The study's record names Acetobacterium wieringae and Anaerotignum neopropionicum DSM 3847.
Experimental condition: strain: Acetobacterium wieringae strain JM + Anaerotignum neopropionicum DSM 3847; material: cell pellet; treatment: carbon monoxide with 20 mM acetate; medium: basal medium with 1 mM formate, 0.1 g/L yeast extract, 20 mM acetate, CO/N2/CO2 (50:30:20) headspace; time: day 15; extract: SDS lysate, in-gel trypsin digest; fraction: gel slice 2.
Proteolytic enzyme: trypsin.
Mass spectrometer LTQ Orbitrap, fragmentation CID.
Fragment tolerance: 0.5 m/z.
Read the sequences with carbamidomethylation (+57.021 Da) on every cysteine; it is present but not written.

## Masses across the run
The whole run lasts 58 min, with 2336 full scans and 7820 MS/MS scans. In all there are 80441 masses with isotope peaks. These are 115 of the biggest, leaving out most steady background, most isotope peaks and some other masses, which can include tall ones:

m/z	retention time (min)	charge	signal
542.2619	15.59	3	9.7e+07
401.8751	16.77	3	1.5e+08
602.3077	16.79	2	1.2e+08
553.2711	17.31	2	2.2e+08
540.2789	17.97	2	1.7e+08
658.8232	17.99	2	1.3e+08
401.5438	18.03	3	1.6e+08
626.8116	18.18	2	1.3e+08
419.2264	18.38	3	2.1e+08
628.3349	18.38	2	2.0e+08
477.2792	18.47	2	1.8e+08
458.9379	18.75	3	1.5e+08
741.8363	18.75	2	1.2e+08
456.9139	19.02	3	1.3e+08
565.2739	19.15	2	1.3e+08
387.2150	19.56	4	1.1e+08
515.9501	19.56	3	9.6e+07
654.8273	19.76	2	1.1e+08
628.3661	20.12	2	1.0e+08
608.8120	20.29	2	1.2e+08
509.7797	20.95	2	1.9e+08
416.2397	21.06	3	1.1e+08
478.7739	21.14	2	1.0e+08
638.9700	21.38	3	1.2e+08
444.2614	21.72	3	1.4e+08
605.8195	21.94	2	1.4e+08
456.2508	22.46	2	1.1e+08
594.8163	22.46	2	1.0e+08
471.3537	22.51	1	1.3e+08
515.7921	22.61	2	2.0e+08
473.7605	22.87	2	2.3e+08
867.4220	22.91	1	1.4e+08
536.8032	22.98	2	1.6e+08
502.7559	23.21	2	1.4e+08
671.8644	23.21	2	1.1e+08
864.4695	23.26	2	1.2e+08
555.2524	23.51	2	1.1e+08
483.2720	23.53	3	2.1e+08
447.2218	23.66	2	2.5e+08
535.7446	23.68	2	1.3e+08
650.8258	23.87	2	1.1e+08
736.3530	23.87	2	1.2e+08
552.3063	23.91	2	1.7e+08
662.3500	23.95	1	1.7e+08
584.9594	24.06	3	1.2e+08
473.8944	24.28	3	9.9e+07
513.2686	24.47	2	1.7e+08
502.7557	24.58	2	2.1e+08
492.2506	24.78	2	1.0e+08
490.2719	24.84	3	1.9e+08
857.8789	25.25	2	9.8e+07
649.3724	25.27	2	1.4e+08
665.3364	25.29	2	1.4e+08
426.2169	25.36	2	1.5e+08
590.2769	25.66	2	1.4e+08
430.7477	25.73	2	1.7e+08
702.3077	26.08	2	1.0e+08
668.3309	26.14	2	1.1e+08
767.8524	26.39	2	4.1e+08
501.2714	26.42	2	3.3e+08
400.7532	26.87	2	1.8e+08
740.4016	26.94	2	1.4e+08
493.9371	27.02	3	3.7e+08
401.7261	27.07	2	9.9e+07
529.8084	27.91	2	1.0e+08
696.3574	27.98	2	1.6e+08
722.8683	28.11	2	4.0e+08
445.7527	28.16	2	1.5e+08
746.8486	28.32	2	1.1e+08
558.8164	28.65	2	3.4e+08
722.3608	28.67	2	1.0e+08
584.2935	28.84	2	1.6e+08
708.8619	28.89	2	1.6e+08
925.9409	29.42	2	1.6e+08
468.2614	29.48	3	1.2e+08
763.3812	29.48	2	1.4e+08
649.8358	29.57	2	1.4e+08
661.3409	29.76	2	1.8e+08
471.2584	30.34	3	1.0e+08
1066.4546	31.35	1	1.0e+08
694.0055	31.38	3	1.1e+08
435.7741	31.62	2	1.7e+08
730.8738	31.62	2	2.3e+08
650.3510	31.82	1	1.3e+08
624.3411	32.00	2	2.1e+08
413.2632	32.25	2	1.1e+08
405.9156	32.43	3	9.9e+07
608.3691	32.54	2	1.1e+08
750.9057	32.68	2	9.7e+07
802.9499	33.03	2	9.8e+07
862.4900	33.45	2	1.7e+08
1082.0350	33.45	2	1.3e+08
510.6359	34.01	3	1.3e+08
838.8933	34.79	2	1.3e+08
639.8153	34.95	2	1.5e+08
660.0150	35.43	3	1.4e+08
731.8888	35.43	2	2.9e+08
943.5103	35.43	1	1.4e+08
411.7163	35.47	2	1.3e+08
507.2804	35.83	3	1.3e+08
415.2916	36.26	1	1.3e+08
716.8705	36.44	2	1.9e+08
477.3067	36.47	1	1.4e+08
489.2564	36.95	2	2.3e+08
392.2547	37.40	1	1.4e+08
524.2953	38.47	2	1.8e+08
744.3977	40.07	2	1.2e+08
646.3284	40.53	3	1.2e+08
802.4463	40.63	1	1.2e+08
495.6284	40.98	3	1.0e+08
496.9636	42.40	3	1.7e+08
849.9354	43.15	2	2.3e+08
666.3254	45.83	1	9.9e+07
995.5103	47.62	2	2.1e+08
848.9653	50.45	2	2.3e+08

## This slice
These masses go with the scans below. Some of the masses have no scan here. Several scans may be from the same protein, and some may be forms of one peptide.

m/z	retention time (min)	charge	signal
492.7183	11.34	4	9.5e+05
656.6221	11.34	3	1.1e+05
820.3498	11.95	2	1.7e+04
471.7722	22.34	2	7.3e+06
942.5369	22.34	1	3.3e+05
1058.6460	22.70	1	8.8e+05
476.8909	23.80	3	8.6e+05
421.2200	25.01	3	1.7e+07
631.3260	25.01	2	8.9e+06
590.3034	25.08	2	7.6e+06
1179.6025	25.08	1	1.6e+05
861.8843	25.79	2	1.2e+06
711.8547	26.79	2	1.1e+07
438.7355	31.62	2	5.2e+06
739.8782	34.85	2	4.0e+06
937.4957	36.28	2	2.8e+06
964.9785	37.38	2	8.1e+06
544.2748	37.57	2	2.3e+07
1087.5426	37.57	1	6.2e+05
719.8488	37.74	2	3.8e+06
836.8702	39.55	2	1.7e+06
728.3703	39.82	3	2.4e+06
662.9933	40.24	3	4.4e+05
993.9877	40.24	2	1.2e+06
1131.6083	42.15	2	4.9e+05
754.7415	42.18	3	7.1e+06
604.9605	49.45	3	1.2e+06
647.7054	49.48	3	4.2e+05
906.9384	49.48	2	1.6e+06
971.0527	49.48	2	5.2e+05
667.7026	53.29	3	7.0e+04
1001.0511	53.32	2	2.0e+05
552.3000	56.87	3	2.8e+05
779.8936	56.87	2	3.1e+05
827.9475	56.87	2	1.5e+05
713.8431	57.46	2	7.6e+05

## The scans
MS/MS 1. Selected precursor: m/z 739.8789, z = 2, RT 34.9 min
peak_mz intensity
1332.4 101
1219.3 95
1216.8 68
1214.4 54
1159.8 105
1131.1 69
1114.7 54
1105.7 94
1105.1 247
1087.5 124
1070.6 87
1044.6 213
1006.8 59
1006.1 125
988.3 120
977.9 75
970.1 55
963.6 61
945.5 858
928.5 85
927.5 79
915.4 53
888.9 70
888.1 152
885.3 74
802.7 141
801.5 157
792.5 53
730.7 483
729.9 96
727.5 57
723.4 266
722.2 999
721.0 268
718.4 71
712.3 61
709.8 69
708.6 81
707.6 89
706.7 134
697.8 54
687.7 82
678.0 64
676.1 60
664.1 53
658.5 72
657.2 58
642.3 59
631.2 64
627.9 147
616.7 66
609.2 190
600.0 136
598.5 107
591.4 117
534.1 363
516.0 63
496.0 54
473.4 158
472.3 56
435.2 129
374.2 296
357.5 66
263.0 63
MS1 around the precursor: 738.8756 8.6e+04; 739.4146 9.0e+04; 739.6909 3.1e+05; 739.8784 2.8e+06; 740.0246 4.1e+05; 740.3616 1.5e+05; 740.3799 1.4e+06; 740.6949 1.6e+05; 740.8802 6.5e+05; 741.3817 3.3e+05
Labelled peaks: 374.2 = y3; 687.7 = y6; 801.5 = y7; 945.5 = y9; 1044.6 = y10; 1159.8 = y11; 1216.8 = y12; 609.2 = y12++; 263.0 = b2; 435.2 = b4; 534.1 = b5; 591.4 = b6; 792.5 = b8; 1105.7 = b11; 1219.3 = b12; 1332.4 = b13; 927.5 = y9-H2O; 928.5 = y9-NH3; 600.0 = y12-H2O++; 516.0 = b5-H2O; 988.3 = b10-H2O; 1087.5 = b11-H2O; 473.4 = y4 or y9++; 730.7 = precursor-H2O++
Proposed peptide: DFGDVGSNTLVNIK [99%]

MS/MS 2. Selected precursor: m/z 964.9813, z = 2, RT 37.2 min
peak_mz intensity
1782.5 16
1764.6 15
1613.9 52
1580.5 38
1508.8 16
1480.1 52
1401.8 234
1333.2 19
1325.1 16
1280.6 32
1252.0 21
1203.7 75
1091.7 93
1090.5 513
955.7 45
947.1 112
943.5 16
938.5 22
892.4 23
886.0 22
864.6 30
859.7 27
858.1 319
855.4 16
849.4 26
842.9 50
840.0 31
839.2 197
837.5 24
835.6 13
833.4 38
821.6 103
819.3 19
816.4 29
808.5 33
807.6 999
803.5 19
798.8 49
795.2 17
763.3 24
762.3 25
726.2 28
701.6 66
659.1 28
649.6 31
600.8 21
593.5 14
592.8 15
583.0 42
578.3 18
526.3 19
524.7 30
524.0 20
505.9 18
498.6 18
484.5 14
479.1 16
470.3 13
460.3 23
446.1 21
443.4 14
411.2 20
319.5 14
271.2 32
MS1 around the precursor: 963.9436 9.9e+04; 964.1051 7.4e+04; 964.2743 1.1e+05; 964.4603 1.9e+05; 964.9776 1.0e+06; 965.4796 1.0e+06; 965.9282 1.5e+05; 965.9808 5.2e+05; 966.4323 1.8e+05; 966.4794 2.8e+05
Labelled peaks: nothing assigned
Proposed peptide: no confident match

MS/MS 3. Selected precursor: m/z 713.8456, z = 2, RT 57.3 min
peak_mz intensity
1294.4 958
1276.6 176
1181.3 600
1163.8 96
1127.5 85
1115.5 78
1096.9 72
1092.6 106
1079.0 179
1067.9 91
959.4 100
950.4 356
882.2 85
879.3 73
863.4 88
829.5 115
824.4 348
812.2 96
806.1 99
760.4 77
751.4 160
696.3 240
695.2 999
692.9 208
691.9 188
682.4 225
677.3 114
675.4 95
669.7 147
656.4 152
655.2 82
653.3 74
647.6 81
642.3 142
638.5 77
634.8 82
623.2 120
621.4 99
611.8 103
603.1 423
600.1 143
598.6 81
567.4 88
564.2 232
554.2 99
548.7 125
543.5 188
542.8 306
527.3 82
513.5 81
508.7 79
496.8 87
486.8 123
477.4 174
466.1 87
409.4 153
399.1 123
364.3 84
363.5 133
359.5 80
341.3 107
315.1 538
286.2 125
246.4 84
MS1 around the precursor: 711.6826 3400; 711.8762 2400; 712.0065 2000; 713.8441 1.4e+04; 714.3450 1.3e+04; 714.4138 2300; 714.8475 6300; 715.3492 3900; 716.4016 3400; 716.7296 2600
Labelled peaks: 603.1 = y5; 863.4 = y7; 950.4 = y8; 477.4 = b4; 564.2 = b5; 824.4 = b7; 1181.3 = b10; 1294.4 = b11; 1276.6 = b11-H2O
Proposed peptide: FEAESFLDEILN [98%]

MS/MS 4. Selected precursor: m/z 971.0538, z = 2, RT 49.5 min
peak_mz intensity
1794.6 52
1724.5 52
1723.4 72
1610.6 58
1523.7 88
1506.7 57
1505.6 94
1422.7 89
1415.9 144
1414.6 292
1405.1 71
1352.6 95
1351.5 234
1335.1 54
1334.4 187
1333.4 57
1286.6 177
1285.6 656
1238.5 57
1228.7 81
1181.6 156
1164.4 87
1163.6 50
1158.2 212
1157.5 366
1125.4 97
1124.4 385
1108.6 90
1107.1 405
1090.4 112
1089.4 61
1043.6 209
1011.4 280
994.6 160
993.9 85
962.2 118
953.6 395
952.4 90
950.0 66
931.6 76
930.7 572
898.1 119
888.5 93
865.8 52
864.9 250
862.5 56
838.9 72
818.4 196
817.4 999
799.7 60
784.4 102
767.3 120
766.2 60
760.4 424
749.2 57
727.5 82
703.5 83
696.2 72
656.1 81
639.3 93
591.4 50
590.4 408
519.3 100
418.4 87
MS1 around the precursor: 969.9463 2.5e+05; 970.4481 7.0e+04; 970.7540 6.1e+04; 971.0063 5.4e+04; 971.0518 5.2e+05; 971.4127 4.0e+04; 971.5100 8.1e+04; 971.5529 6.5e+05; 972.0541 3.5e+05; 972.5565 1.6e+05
Labelled peaks: 418.4 = y4; 519.3 = y5; 590.4 = y6; 703.5 = y7; 760.4 = y8; 817.4 = y9; 930.7 = y10; 1043.6 = y11; 1157.5 = y12; 1228.7 = y13; 1285.6 = y14; 1414.6 = y15; 864.9 = y18++; 656.1 = b6; 784.4 = b8; 898.1 = b9; 1011.4 = b10; 1124.4 = b11; 1181.6 = b12; 1238.5 = b13; 1351.5 = b14; 1422.7 = b15; 1523.7 = b16; 1610.6 = b17; 639.3 = b6-NH3; 696.2 = b7-NH3; 766.2 = b8-H2O; 767.3 = b8-NH3; 1163.6 = b12-H2O; 1164.4 = b12-NH3; 1505.6 = b16-H2O; 962.2 = precursor-H2O++; 591.4 = y6 iso1; 818.4 = y9 iso1; 931.6 = y10 iso1; 1125.4 = b11 iso1; 1286.6 = y14 iso1; 1352.6 = b14 iso1
Proposed peptide: IVSNLEGANLLGGIATSLAK [99%]

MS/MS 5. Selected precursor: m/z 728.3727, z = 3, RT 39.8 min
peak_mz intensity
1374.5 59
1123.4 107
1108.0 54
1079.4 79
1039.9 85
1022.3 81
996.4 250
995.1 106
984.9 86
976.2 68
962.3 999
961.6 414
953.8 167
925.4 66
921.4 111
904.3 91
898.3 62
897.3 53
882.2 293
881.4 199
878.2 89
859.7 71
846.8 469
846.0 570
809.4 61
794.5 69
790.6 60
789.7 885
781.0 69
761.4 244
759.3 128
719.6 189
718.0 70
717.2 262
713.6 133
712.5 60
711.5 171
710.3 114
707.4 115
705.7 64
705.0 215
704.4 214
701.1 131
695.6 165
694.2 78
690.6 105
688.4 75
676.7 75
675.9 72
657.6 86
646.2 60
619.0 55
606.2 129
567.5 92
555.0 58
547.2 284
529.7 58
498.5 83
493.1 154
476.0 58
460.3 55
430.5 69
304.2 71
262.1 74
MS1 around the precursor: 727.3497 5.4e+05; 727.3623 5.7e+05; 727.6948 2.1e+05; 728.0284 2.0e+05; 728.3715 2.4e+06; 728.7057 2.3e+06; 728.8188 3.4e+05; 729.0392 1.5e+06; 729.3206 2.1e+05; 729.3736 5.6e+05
Labelled peaks: 430.5 = y4; 567.5 = y5; 809.4 = y7; 498.5 = y9++; 1123.4 = y10; 619.0 = y11++; 675.9 = y12++; 704.4 = y13++; 761.4 = y14++; 789.7 = y15++; 846.0 = y16++; 881.4 = y17++; 961.6 = y18++; 690.6 = y19+++; 262.1 = b2; 493.1 = b4; 606.2 = b5; 1374.5 = b13; 921.4 = y8-NH3; 476.0 = b4-NH3; 646.2 = b6-NH3; 759.3 = b7-NH3
Proposed peptide: NM(ox)CALGLGNIQGEEIHLLGK [99%]

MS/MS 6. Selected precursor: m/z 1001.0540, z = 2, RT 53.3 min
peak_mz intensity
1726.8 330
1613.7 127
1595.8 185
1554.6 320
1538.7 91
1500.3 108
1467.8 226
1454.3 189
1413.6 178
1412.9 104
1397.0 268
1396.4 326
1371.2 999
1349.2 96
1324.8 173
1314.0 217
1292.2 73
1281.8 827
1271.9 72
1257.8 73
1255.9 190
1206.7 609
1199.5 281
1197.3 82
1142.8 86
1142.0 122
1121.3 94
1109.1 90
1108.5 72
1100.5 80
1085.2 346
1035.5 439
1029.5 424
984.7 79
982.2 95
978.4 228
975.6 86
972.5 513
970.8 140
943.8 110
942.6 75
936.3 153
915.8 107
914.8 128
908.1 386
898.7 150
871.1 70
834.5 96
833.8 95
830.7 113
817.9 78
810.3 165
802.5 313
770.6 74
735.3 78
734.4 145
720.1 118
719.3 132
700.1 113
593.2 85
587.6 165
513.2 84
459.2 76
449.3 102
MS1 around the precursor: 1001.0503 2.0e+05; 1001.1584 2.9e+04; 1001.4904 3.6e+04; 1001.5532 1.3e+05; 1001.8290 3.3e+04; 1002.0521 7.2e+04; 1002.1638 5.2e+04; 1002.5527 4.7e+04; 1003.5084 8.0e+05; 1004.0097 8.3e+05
Labelled peaks: 802.5 = y7; 972.5 = y9; 1085.2 = y10; 593.2 = y11++; 1281.8 = y12; 1467.8 = y14; 734.4 = y14++; 1554.6 = y15; 834.5 = y16++; 908.1 = y17++; 1029.5 = b10; 1199.5 = b12; 1413.6 = b14; 1613.7 = b16; 1726.8 = b17; 1595.8 = b16-H2O
Proposed peptide: DAFLSADPVLGLDVSILQK [99%]

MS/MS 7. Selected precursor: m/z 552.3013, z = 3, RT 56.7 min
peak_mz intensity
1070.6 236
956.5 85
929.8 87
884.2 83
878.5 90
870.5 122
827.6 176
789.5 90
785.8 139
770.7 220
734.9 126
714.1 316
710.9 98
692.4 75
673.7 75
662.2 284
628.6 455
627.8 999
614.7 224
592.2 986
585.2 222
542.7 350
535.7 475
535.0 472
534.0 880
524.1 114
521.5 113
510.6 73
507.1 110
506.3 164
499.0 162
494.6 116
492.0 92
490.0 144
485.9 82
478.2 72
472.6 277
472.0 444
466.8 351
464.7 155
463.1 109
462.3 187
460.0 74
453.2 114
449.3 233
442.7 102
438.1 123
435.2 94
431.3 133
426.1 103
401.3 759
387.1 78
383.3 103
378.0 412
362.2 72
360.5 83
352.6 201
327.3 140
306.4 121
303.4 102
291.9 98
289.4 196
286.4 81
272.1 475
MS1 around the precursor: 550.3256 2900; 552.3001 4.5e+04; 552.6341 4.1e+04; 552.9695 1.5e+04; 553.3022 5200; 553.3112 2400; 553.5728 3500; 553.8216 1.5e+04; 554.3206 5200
Labelled peaks: 272.1 = y2; 401.3 = y3; 714.1 = y6; 870.5 = b8; 627.8 = b12++; 692.4 = b13++; 535.7 = y10++ or b10++; 585.2 = b5 or y5; 592.2 = y11++ or b11++; 1070.6 = y10 or b10
Proposed peptide: TPCLLTAIAELAEPR [99%]

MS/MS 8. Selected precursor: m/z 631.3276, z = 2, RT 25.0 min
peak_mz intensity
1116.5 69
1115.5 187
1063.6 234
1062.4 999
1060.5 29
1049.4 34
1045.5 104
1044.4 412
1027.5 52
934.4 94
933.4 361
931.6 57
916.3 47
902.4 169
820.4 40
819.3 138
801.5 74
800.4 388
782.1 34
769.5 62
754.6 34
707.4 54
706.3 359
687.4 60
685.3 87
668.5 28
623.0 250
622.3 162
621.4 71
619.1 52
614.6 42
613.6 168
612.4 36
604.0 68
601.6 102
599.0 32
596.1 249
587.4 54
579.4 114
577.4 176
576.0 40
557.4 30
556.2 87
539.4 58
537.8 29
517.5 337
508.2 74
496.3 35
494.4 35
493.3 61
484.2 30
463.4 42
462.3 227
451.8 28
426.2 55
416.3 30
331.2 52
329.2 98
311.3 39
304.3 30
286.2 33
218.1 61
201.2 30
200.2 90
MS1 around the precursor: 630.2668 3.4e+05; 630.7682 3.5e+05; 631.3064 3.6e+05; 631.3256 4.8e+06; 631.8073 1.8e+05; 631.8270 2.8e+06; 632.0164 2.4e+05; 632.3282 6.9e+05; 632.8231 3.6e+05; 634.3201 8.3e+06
Labelled peaks: 218.1 = y2; 331.2 = y3; 462.3 = y4; 577.4 = y5; 706.3 = y6; 819.3 = y7; 933.4 = y8; 1062.4 = y9; 596.1 = y10++; 200.2 = b2; 329.2 = b3; 556.2 = b5; 685.3 = b6; 800.4 = b7; 1044.4 = b9; 1115.5 = b10; 916.3 = y8-NH3; 426.2 = b4-NH3; 539.4 = b5-NH3; 1027.5 = b9-NH3; 622.3 = precursor-H2O++; 463.4 = y4 iso1; 557.4 = b5 iso1; 707.4 = y6 iso1; 801.5 = b7 iso1; 820.4 = y7 iso1; 934.4 = y8 iso1; 1045.5 = b9 iso1; 1063.6 = y9 iso1; 1116.5 = b10 iso1
Proposed peptide: AKENLEDMIAK [99%]

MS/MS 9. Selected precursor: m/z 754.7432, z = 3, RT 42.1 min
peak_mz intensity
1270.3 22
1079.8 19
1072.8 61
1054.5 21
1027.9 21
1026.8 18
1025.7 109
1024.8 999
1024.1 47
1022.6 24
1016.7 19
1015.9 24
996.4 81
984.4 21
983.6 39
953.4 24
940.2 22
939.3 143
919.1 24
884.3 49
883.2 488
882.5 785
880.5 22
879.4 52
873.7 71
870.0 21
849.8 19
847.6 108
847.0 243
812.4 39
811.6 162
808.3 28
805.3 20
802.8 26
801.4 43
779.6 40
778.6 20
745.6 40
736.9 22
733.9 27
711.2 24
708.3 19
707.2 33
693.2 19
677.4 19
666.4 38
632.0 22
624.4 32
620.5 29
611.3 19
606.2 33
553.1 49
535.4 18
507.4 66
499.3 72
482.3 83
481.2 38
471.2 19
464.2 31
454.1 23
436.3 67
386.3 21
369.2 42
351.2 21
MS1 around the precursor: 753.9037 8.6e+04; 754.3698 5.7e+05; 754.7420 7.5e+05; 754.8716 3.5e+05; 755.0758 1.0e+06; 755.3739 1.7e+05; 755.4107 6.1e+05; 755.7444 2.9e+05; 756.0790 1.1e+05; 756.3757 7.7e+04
Labelled peaks: 666.4 = y6; 779.6 = y7; 1022.6 = y9; 811.6 = y15++; 847.0 = y16++; 882.5 = y17++; 939.3 = y18++; 1024.8 = y20++; 386.3 = b4; 499.3 = b5; 369.2 = b4-NH3; 481.2 = b5-H2O; 482.3 = b5-NH3; 996.4 = y19++ or b11-H2O
Proposed peptide: TLGNIAASGTQIIQDLGPEHVK [90%]

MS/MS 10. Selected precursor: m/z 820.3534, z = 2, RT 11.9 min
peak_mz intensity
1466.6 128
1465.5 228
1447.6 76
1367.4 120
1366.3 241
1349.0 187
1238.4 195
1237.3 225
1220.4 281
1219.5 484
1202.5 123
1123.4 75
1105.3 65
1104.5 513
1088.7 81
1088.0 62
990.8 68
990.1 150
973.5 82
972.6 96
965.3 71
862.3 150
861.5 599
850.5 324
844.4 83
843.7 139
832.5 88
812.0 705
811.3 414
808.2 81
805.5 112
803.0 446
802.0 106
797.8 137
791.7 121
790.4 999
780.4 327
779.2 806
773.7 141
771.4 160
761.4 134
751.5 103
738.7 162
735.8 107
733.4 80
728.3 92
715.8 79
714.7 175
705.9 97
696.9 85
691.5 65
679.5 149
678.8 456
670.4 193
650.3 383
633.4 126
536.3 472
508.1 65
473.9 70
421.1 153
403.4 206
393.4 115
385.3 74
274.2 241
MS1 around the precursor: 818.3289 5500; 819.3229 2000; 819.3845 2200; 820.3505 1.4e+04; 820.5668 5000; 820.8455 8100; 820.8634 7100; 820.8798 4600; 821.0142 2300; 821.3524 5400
Labelled peaks: 274.2 = y2; 733.4 = y6; 790.4 = y7; 861.5 = y8; 1104.5 = y10; 1219.5 = y11; 678.8 = y12++; 421.1 = b4; 536.3 = b5; 650.3 = b6; 779.2 = b7; 850.5 = b8; 1465.5 = b14; 385.3 = y3-H2O; 1202.5 = y11-NH3; 761.4 = b7-H2O; 1447.6 = b14-H2O; 508.1 = a5; 811.3 = precursor-H2O++; 780.4 = b7 iso1; 862.3 = y8 iso1; 1220.4 = y11 iso1; 1466.6 = b14 iso1
Proposed peptide: (pyro)-QTAHDNEAGSQDEVR [99%]

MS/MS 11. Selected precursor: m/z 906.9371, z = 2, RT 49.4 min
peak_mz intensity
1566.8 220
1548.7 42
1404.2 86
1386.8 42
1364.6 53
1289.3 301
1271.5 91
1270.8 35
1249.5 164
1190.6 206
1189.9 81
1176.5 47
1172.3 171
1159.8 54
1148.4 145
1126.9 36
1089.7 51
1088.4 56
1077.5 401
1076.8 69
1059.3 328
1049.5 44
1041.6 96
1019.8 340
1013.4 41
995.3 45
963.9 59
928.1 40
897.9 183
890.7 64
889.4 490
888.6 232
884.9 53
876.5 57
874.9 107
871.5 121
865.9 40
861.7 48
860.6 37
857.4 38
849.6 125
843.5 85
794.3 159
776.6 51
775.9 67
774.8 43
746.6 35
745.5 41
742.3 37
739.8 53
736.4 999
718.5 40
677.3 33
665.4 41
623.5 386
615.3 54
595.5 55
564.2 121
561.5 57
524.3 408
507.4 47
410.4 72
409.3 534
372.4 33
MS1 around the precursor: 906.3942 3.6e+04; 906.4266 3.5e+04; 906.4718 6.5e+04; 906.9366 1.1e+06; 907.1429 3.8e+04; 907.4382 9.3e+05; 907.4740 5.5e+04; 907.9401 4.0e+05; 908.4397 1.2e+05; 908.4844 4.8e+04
Labelled peaks: 409.3 = y3; 524.3 = y4; 623.5 = y5; 736.4 = y6; 849.6 = y7; 1019.8 = y9; 1148.4 = y10; 1249.5 = y11; 1364.6 = y12; 1566.8 = y14; 857.4 = y15++; 564.2 = b5; 665.4 = b6; 794.3 = b7; 1077.5 = b10; 1190.6 = b11; 718.5 = y6-H2O; 888.6 = y8-H2O; 1548.7 = y14-H2O; 889.4 = b8-H2O; 1271.5 = b12-H2O; 1386.8 = b13-H2O; 1049.5 = a10; 897.9 = precursor-H2O++; 410.4 = y3 iso1
Proposed peptide: VM(ox)DSDTEIGILVDSFR [99%]

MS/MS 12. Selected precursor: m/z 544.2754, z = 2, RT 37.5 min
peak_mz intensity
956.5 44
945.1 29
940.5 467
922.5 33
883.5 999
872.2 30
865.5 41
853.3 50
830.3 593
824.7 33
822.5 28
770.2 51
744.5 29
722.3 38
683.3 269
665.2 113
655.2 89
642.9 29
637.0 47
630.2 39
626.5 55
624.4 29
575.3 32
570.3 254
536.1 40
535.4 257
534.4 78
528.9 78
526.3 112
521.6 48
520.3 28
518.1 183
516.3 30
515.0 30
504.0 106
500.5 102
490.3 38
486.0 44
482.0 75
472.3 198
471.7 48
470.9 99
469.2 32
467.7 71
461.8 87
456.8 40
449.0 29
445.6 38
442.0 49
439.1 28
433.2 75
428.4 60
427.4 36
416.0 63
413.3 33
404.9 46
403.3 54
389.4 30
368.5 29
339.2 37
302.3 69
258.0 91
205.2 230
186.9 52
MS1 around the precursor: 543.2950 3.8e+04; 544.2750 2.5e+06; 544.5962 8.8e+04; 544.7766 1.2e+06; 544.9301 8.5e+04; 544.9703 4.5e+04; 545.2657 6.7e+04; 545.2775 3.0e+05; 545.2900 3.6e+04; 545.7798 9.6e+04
Labelled peaks: 205.2 = y2; 433.2 = y4; 570.3 = y5; 683.3 = y6; 830.3 = y7; 472.3 = y8++; 258.0 = b3; 518.1 = b5; 655.2 = b6; 883.5 = b8; 940.5 = b9; 470.9 = b9++; 665.2 = y6-H2O; 865.5 = b8-H2O; 922.5 = b9-H2O; 535.4 = precursor-H2O++
Proposed peptide: SGLFLHDLGE [99%]

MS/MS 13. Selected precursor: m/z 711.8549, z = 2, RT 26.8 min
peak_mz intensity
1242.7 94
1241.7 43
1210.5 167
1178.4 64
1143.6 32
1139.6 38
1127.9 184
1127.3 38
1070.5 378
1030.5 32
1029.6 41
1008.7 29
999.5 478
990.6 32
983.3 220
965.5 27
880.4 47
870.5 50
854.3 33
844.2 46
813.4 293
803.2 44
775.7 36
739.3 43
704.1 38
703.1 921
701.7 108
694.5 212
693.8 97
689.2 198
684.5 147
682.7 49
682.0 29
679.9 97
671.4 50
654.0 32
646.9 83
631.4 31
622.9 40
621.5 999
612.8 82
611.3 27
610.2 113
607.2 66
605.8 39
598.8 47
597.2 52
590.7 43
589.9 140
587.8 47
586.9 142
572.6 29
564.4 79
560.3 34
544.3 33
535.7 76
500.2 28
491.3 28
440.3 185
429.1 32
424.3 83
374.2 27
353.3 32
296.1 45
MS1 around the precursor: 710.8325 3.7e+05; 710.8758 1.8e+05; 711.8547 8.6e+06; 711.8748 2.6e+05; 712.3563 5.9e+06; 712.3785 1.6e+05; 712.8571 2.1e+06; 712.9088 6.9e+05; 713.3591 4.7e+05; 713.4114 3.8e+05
Labelled peaks: 296.1 = y2; 424.3 = y4; 610.2 = y6; 739.3 = y7; 983.3 = y9; 1139.6 = y10; 1210.5 = y11; 605.8 = y11++; 440.3 = b4; 684.5 = b6; 813.4 = b7; 870.5 = b8; 999.5 = b9; 1070.5 = b10; 1241.7 = b12; 621.5 = b12++; 703.1 = precursor-H2O++; 611.3 = y6 iso1
Proposed peptide: VIARPFEGEAGNY [99%]

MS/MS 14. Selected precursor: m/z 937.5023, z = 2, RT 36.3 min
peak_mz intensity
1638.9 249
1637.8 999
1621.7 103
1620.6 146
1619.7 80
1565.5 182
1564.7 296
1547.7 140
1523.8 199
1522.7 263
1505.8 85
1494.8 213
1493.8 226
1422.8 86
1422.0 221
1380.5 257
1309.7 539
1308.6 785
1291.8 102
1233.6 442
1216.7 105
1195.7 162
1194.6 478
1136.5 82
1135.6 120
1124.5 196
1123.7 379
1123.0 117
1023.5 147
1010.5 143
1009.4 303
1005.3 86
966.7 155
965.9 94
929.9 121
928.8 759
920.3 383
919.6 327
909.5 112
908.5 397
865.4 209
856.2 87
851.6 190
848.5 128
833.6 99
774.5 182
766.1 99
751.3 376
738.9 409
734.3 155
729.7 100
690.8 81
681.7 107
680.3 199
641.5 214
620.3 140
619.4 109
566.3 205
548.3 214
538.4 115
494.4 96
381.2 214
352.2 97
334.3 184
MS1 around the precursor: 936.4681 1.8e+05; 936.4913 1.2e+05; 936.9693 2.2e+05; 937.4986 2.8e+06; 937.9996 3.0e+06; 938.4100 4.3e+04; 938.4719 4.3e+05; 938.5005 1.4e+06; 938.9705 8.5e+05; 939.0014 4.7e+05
Labelled peaks: 381.2 = y3; 494.4 = y4; 641.5 = y5; 851.6 = y7; 908.5 = y8; 1009.4 = y9; 1123.7 = y10; 1194.6 = y11; 1308.6 = y12; 1422.0 = y13; 1522.7 = y14; 1637.8 = y15; 352.2 = b3; 566.3 = b5; 680.3 = b6; 751.3 = b7; 865.4 = b8; 1023.5 = b10; 1233.6 = b12; 1380.5 = b13; 690.8 = b13++; 1493.8 = b14; 1564.7 = b15; 833.6 = y7-H2O; 1505.8 = y14-NH3; 334.3 = b3-H2O; 548.3 = b5-H2O; 734.3 = b7-NH3; 848.5 = b8-NH3; 1005.3 = b10-H2O; 1547.7 = b15-NH3; 928.8 = precursor-H2O++; 909.5 = y8 iso1; 1010.5 = y9 iso1; 1124.5 = y10 iso1; 1195.7 = y11 iso1; 1309.7 = y12 iso1; 1422.8 = y13 iso1; 1494.8 = b14 iso1; 1523.8 = y14 iso1; 1565.5 = b15 iso1; 1638.9 = y15 iso1
Proposed peptide: HVDTLNANTGPIFLAYK [90%]

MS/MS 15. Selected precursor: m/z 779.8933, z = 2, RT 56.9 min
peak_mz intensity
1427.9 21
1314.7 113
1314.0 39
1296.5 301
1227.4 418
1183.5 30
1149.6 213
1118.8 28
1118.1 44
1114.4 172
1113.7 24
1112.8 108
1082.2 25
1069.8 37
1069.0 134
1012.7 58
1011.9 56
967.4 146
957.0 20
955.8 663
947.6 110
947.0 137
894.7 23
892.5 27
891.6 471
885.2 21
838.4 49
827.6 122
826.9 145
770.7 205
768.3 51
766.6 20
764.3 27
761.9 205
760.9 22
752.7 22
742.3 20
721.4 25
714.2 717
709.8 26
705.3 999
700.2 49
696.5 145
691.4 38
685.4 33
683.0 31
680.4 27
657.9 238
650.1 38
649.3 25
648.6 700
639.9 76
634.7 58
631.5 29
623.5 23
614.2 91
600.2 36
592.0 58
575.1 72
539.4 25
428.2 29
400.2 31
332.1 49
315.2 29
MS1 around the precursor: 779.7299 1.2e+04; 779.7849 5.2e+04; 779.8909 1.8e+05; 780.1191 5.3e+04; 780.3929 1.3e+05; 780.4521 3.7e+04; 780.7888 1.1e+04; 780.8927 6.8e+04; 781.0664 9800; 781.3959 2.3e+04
Labelled peaks: 332.1 = y3; 721.4 = y6; 400.2 = b4; 838.4 = b8; 967.4 = b9; 1114.4 = b10; 1227.4 = b11; 614.2 = b11++; 1314.7 = b12; 657.9 = b12++; 714.2 = b13++; 691.4 = b7-H2O; 1296.5 = b12-H2O; 770.7 = precursor-H2O++
Proposed peptide: DLNGHTAEEFLSLL [99%]

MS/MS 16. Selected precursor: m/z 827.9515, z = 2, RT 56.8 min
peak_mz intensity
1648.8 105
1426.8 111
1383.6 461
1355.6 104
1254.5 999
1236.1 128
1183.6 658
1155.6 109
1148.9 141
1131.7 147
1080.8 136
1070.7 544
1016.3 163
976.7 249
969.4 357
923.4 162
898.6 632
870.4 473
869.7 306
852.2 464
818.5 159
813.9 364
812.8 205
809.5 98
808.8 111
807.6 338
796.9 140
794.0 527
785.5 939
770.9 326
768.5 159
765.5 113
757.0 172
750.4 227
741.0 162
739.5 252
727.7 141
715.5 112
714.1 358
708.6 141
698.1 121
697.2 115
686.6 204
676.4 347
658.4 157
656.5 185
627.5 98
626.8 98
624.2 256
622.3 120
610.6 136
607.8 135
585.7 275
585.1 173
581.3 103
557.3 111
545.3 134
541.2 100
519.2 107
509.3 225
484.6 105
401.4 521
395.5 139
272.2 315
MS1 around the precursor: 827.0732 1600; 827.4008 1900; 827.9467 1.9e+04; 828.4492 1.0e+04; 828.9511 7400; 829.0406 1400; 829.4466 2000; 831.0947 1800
The same neutral mass as scan 7, at another charge and at about the same time. The peaks in common include that scan's b8, y2, y3 and y6.
Labelled peaks: 272.2 = y2; 401.4 = y3; 714.1 = y6; 785.5 = y7; 898.6 = y8; 969.4 = y9; 1070.7 = y10; 686.6 = b6; 870.4 = b8; 1254.5 = b12; 1383.6 = b13; 739.5 = b7-H2O; 923.4 = b9-H2O; 557.3 = a5; 658.4 = a6; 1155.6 = a11; 768.5 = y14-H2O++ or y7-NH3; 1183.6 = y11 or b11
Proposed peptide: TPCLLTAIAELAEPR [99%]

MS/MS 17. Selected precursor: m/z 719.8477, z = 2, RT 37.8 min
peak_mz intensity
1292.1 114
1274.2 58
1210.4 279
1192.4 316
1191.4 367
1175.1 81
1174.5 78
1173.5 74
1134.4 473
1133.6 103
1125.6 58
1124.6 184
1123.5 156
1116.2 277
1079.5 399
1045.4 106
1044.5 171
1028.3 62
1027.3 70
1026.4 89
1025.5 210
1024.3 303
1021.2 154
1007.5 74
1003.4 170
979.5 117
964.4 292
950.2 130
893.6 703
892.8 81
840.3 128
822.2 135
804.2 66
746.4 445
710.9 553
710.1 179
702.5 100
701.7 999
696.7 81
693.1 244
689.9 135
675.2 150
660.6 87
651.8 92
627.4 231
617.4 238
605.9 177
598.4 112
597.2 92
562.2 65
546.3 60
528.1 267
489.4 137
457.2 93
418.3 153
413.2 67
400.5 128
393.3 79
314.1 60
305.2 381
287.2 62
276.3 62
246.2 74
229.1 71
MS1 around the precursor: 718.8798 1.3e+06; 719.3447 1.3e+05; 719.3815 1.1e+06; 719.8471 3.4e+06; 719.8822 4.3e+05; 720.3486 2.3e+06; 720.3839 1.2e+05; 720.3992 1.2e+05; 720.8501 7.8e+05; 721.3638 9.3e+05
Labelled peaks: 305.2 = y3; 418.3 = y4; 489.4 = y5; 617.4 = y6; 746.4 = y7; 893.6 = y8; 964.4 = y9; 1079.5 = y10; 1210.4 = y11; 605.9 = y11++; 229.1 = b2; 546.3 = b5; 693.1 = b6; 822.2 = b7; 950.2 = b8; 1021.2 = b9; 1134.4 = b10; 1191.4 = b11; 287.2 = y3-H2O; 457.2 = b4-H2O; 528.1 = b5-H2O; 675.2 = b6-H2O; 804.2 = b7-H2O; 1003.4 = b9-H2O; 1173.5 = b11-H2O; 1174.5 = b11-NH3; 710.9 = precursor-H2O++; 1192.4 = b11 iso1
Proposed peptide: EVMDAFEQAIGTK [99%]

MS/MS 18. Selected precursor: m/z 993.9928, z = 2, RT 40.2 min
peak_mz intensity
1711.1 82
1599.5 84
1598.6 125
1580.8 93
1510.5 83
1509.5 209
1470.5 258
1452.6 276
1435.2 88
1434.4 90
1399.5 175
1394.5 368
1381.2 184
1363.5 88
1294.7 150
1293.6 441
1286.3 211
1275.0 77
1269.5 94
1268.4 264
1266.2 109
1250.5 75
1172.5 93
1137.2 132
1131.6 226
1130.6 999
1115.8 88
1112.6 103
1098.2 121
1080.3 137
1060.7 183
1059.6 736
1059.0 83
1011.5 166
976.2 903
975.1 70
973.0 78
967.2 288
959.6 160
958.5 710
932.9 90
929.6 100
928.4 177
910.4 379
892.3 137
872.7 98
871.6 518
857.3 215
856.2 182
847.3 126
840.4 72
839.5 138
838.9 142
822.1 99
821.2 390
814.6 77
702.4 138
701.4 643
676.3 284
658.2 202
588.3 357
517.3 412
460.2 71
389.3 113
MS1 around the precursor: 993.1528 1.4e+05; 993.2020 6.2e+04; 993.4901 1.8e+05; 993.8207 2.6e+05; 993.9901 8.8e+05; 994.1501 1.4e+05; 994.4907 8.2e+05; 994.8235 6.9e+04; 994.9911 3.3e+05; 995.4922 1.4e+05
Labelled peaks: 389.3 = y3; 517.3 = y5; 588.3 = y6; 701.4 = y7; 814.6 = y8; 871.6 = y9; 958.5 = y10; 1059.6 = y11; 1130.6 = y12; 1293.6 = y13; 1394.5 = y14; 856.2 = y18++; 857.3 = b8; 928.4 = b9; 1286.3 = b13; 1399.5 = b14; 1470.5 = b15; 1598.6 = b17; 1112.6 = y12-H2O; 676.3 = b7-H2O; 910.4 = b9-H2O; 1011.5 = b10-H2O; 1268.4 = b13-H2O; 1452.6 = b15-H2O; 1509.5 = b16-H2O or y15; 702.4 = y7 iso1; 872.7 = y9 iso1; 959.6 = y10 iso1; 1060.7 = y11 iso1; 1131.6 = y12 iso1; 1269.5 = b13-H2O iso1; 1294.7 = y13 iso1; 1599.5 = b17 iso1
Proposed peptide: EFGGSDTYATSGILAGALEK [99%]

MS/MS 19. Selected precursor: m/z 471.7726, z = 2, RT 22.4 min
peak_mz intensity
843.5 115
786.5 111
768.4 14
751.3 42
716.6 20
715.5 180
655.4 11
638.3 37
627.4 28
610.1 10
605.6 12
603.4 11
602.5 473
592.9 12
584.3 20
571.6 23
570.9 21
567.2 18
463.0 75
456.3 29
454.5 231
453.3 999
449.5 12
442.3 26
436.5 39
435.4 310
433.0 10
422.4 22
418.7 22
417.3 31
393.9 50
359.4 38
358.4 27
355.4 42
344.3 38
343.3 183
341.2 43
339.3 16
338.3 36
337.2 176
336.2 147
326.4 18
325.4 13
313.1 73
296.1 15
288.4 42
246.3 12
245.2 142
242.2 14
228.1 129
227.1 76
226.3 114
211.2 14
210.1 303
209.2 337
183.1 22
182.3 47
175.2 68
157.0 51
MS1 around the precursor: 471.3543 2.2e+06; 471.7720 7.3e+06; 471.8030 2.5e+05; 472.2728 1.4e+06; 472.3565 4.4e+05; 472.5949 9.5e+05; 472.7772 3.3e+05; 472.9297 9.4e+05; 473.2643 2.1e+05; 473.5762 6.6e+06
Labelled peaks: 175.2 = y1; 288.4 = y2; 359.4 = y3; 602.5 = y5; 715.5 = y6; 358.4 = y6++; 786.5 = y7; 393.9 = y7++; 843.5 = y8; 422.4 = y8++; 228.1 = b3; 456.3 = y4-NH3; 638.3 = b7-NH3; 442.3 = a5; 627.4 = a7; 603.4 = y5 iso1; 716.6 = y6 iso1
Proposed peptide: VGALENAIR [99%]

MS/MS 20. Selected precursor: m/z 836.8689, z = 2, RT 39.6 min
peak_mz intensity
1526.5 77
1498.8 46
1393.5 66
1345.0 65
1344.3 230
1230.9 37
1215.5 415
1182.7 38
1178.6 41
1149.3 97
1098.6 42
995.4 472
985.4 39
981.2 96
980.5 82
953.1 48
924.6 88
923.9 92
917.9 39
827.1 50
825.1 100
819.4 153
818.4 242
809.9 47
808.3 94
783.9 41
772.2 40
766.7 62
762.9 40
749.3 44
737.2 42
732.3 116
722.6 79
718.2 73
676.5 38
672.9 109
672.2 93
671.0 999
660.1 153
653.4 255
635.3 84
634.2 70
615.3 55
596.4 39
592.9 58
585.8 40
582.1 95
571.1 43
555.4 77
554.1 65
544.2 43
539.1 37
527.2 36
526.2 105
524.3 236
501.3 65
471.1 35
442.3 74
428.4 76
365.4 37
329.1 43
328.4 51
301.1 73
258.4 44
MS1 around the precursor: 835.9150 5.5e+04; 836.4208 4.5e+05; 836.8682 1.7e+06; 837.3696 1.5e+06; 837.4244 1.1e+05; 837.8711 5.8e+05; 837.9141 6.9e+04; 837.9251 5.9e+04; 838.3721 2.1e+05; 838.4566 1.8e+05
Labelled peaks: 524.3 = y4; 653.4 = y5; 924.6 = y8; 995.4 = y9; 1215.5 = y11; 1344.3 = y12; 672.9 = y12++; 722.6 = y13++; 329.1 = b3; 1149.3 = b11; 1526.5 = b14; 635.3 = y5-H2O; 660.1 = b6-H2O; 732.3 = b7-NH3; 818.4 = b8-H2O; 1393.5 = b13-H2O; 301.1 = a3; 808.3 = a8; 819.4 = b8-H2O iso1
Proposed peptide: NDVEGYASALEDFDK [99%]

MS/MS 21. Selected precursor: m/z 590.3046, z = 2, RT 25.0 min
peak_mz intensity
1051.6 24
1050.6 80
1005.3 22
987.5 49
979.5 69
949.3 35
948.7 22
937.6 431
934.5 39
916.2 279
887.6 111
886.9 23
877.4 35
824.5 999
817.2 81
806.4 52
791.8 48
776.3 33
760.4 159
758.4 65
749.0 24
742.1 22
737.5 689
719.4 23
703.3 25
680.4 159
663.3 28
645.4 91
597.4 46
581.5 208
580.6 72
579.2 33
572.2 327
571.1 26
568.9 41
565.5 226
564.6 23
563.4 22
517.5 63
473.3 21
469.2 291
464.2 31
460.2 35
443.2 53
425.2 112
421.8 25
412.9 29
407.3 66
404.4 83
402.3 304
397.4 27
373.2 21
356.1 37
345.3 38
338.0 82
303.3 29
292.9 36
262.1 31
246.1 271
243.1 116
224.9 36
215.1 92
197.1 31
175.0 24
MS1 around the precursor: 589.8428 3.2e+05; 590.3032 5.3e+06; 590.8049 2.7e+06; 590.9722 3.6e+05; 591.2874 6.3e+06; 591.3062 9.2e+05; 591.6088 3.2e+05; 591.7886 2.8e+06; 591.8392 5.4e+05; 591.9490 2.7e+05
Labelled peaks: 246.1 = y2; 345.3 = y3; 402.3 = y4; 565.5 = y5; 680.4 = y6; 737.5 = y7; 824.5 = y8; 412.9 = y8++; 937.6 = y9; 469.2 = y9++; 1050.6 = y10; 243.1 = b2; 934.5 = b9; 719.4 = y7-H2O; 806.4 = y8-H2O; 425.2 = b4-H2O; 597.4 = b6-H2O; 760.4 = b7-H2O; 215.1 = a2; 581.5 = precursor-H2O++; 1051.6 = y10 iso1
Proposed peptide: EILSGDYGVAR [99%]

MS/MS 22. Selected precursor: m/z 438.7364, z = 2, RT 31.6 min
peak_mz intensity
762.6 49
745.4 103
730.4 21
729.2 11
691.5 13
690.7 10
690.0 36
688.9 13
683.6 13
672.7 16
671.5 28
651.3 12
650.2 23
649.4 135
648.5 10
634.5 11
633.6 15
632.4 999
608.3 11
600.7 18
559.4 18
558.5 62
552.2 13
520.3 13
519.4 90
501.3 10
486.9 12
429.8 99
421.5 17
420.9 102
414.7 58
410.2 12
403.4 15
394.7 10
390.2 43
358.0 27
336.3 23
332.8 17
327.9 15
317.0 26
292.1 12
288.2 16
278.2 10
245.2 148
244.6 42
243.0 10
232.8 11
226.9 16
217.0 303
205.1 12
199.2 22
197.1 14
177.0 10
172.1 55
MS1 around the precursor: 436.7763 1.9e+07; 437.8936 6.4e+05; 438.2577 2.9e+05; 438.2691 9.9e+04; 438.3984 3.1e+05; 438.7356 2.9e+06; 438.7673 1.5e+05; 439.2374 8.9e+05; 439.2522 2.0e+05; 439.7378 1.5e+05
Labelled peaks: 390.2 = y3; 519.4 = y4; 632.4 = y5; 317.0 = y5++; 745.4 = y6; 245.2 = b2; 730.4 = b6; 217.0 = a2; 429.8 = precursor-H2O++; 520.3 = y4 iso1; 633.6 = y5 iso1
Proposed peptide: MIIEGWK [99%]

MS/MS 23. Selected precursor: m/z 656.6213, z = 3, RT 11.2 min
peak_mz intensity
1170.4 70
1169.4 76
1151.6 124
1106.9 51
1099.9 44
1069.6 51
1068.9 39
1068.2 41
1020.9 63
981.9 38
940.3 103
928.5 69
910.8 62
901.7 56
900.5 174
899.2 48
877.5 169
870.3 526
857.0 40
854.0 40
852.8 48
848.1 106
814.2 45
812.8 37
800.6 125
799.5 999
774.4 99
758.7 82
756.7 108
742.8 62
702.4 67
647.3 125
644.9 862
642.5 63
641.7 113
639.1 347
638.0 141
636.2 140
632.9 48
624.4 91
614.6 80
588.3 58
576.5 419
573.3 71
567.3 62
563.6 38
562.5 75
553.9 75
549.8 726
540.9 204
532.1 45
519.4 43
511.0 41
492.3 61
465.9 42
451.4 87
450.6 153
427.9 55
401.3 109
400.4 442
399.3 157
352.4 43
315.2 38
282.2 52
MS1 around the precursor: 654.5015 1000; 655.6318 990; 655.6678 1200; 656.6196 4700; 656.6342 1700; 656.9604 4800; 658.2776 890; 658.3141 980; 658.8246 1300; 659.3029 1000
Labelled peaks: 399.3 = y3; 702.4 = y6; 799.5 = y7; 400.4 = y7++; 900.5 = y8; 549.8 = y10++; 877.5 = y16++; 870.3 = b8; 540.9 = y10-H2O++; 1151.6 = b11-H2O; 576.5 = b11-H2O++; 567.3 = a6; 800.6 = y7 iso1; 901.7 = y8 iso1
Proposed peptide: ITADHGCDPTTPSTDHSR [90%]

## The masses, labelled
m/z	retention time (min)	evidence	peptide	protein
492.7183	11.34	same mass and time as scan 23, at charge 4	ITADHGCDPTTPSTDHSR	deoB
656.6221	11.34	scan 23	ITADHGCDPTTPSTDHSR	deoB
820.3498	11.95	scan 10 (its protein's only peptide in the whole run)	(pyro)-QTAHDNEAGSQDEVR	AAA family ATPase (A0A5D0WNM0) (rests on one peptide)
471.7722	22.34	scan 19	VGALENAIR	purH
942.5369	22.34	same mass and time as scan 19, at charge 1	VGALENAIR	purH
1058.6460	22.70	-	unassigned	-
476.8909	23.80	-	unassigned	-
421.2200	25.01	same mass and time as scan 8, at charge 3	AKENLEDMIAK	DUF1015 domain-containing protein (A0A136WHE9)
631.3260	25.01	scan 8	AKENLEDMIAK	DUF1015 domain-containing protein (A0A136WHE9)
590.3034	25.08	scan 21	EILSGDYGVAR	deoB
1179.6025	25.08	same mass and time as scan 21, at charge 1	EILSGDYGVAR	deoB
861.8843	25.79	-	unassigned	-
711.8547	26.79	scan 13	VIARPFEGEAGNY	deoB
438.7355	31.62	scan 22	MIIEGWK	DUF1015 domain-containing protein (A0A136WHE9)
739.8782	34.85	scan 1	DFGDVGSNTLVNIK	deoB
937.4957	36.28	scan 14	HVDTLNANTGPIFLAYK	DUF1015 domain-containing protein (A0A136WHE9)
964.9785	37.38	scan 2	unassigned	-
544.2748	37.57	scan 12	SGLFLHDLGE	DUF1015 domain-containing protein (A0A136WHE9)
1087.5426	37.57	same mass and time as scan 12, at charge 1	SGLFLHDLGE	DUF1015 domain-containing protein (A0A136WHE9)
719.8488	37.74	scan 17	EVMDAFEQAIGTK	deoB
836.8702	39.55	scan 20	NDVEGYASALEDFDK	deoB
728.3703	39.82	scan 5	NM(ox)CALGLGNIQGEEIHLLGK	deoB
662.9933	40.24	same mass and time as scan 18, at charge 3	EFGGSDTYATSGILAGALEK	Electron transfer flavoprotein small subunit (A0A136WAU2)
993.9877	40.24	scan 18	EFGGSDTYATSGILAGALEK	Electron transfer flavoprotein small subunit (A0A136WAU2)
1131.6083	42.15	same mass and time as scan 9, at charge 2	TLGNIAASGTQIIQDLGPEHVK	deoB
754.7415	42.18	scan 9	TLGNIAASGTQIIQDLGPEHVK	deoB
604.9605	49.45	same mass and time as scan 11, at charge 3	VM(ox)DSDTEIGILVDSFR	DUF1015 domain-containing protein (A0A136WHE9)
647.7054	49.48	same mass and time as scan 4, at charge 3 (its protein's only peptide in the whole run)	IVSNLEGANLLGGIATSLAK	Lipid II isoglutaminyl synthase (glutamine-hydrolyzing) subunit MurT (A0A1F2PL92) (rests on one peptide)
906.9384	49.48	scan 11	VM(ox)DSDTEIGILVDSFR	DUF1015 domain-containing protein (A0A136WHE9)
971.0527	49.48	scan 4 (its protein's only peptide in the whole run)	IVSNLEGANLLGGIATSLAK	Lipid II isoglutaminyl synthase (glutamine-hydrolyzing) subunit MurT (A0A1F2PL92) (rests on one peptide)
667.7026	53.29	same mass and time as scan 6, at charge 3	DAFLSADPVLGLDVSILQK	DUF1015 domain-containing protein (A0A136WHE9)
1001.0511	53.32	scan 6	DAFLSADPVLGLDVSILQK	DUF1015 domain-containing protein (A0A136WHE9)
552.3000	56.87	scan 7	TPCLLTAIAELAEPR	Electron transfer flavoprotein small subunit (A0A136WAU2)
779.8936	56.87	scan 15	DLNGHTAEEFLSLL	DUF1015 domain-containing protein (A0A136WHE9)
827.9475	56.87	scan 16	TPCLLTAIAELAEPR	Electron transfer flavoprotein small subunit (A0A136WAU2)
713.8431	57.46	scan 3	FEAESFLDEILN	deoB

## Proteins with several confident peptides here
- Scans 1, 3, 5, 9, 13, 17, 20, 21 and 23: 9 peptides of Phosphopentomutase (deoB, A0A136WBJ8, Anaerotignum neopropionicum). These scans cover residues 22-35, 45-64, 111-145, 182-205, 292-306, 323-340 and 381-392 of its 392 residues.
- Scans 6, 8, 11, 12, 14, 15 and 22: 7 peptides of DUF1015 domain-containing protein (CLNEO_00460, A0A136WHE9, Anaerotignum neopropionicum). These scans cover residues 69-79, 136-152, 159-165, 186-201, 262-275, 313-331 and 407-416 of its 416 residues.
- Scans 7, 16 and 18: 2 peptides of Electron transfer flavoprotein small subunit (acrB_3, A0A136WAU2, Anaerotignum neopropionicum). These scans cover residues 88-107 and 171-185 of its 263 residues.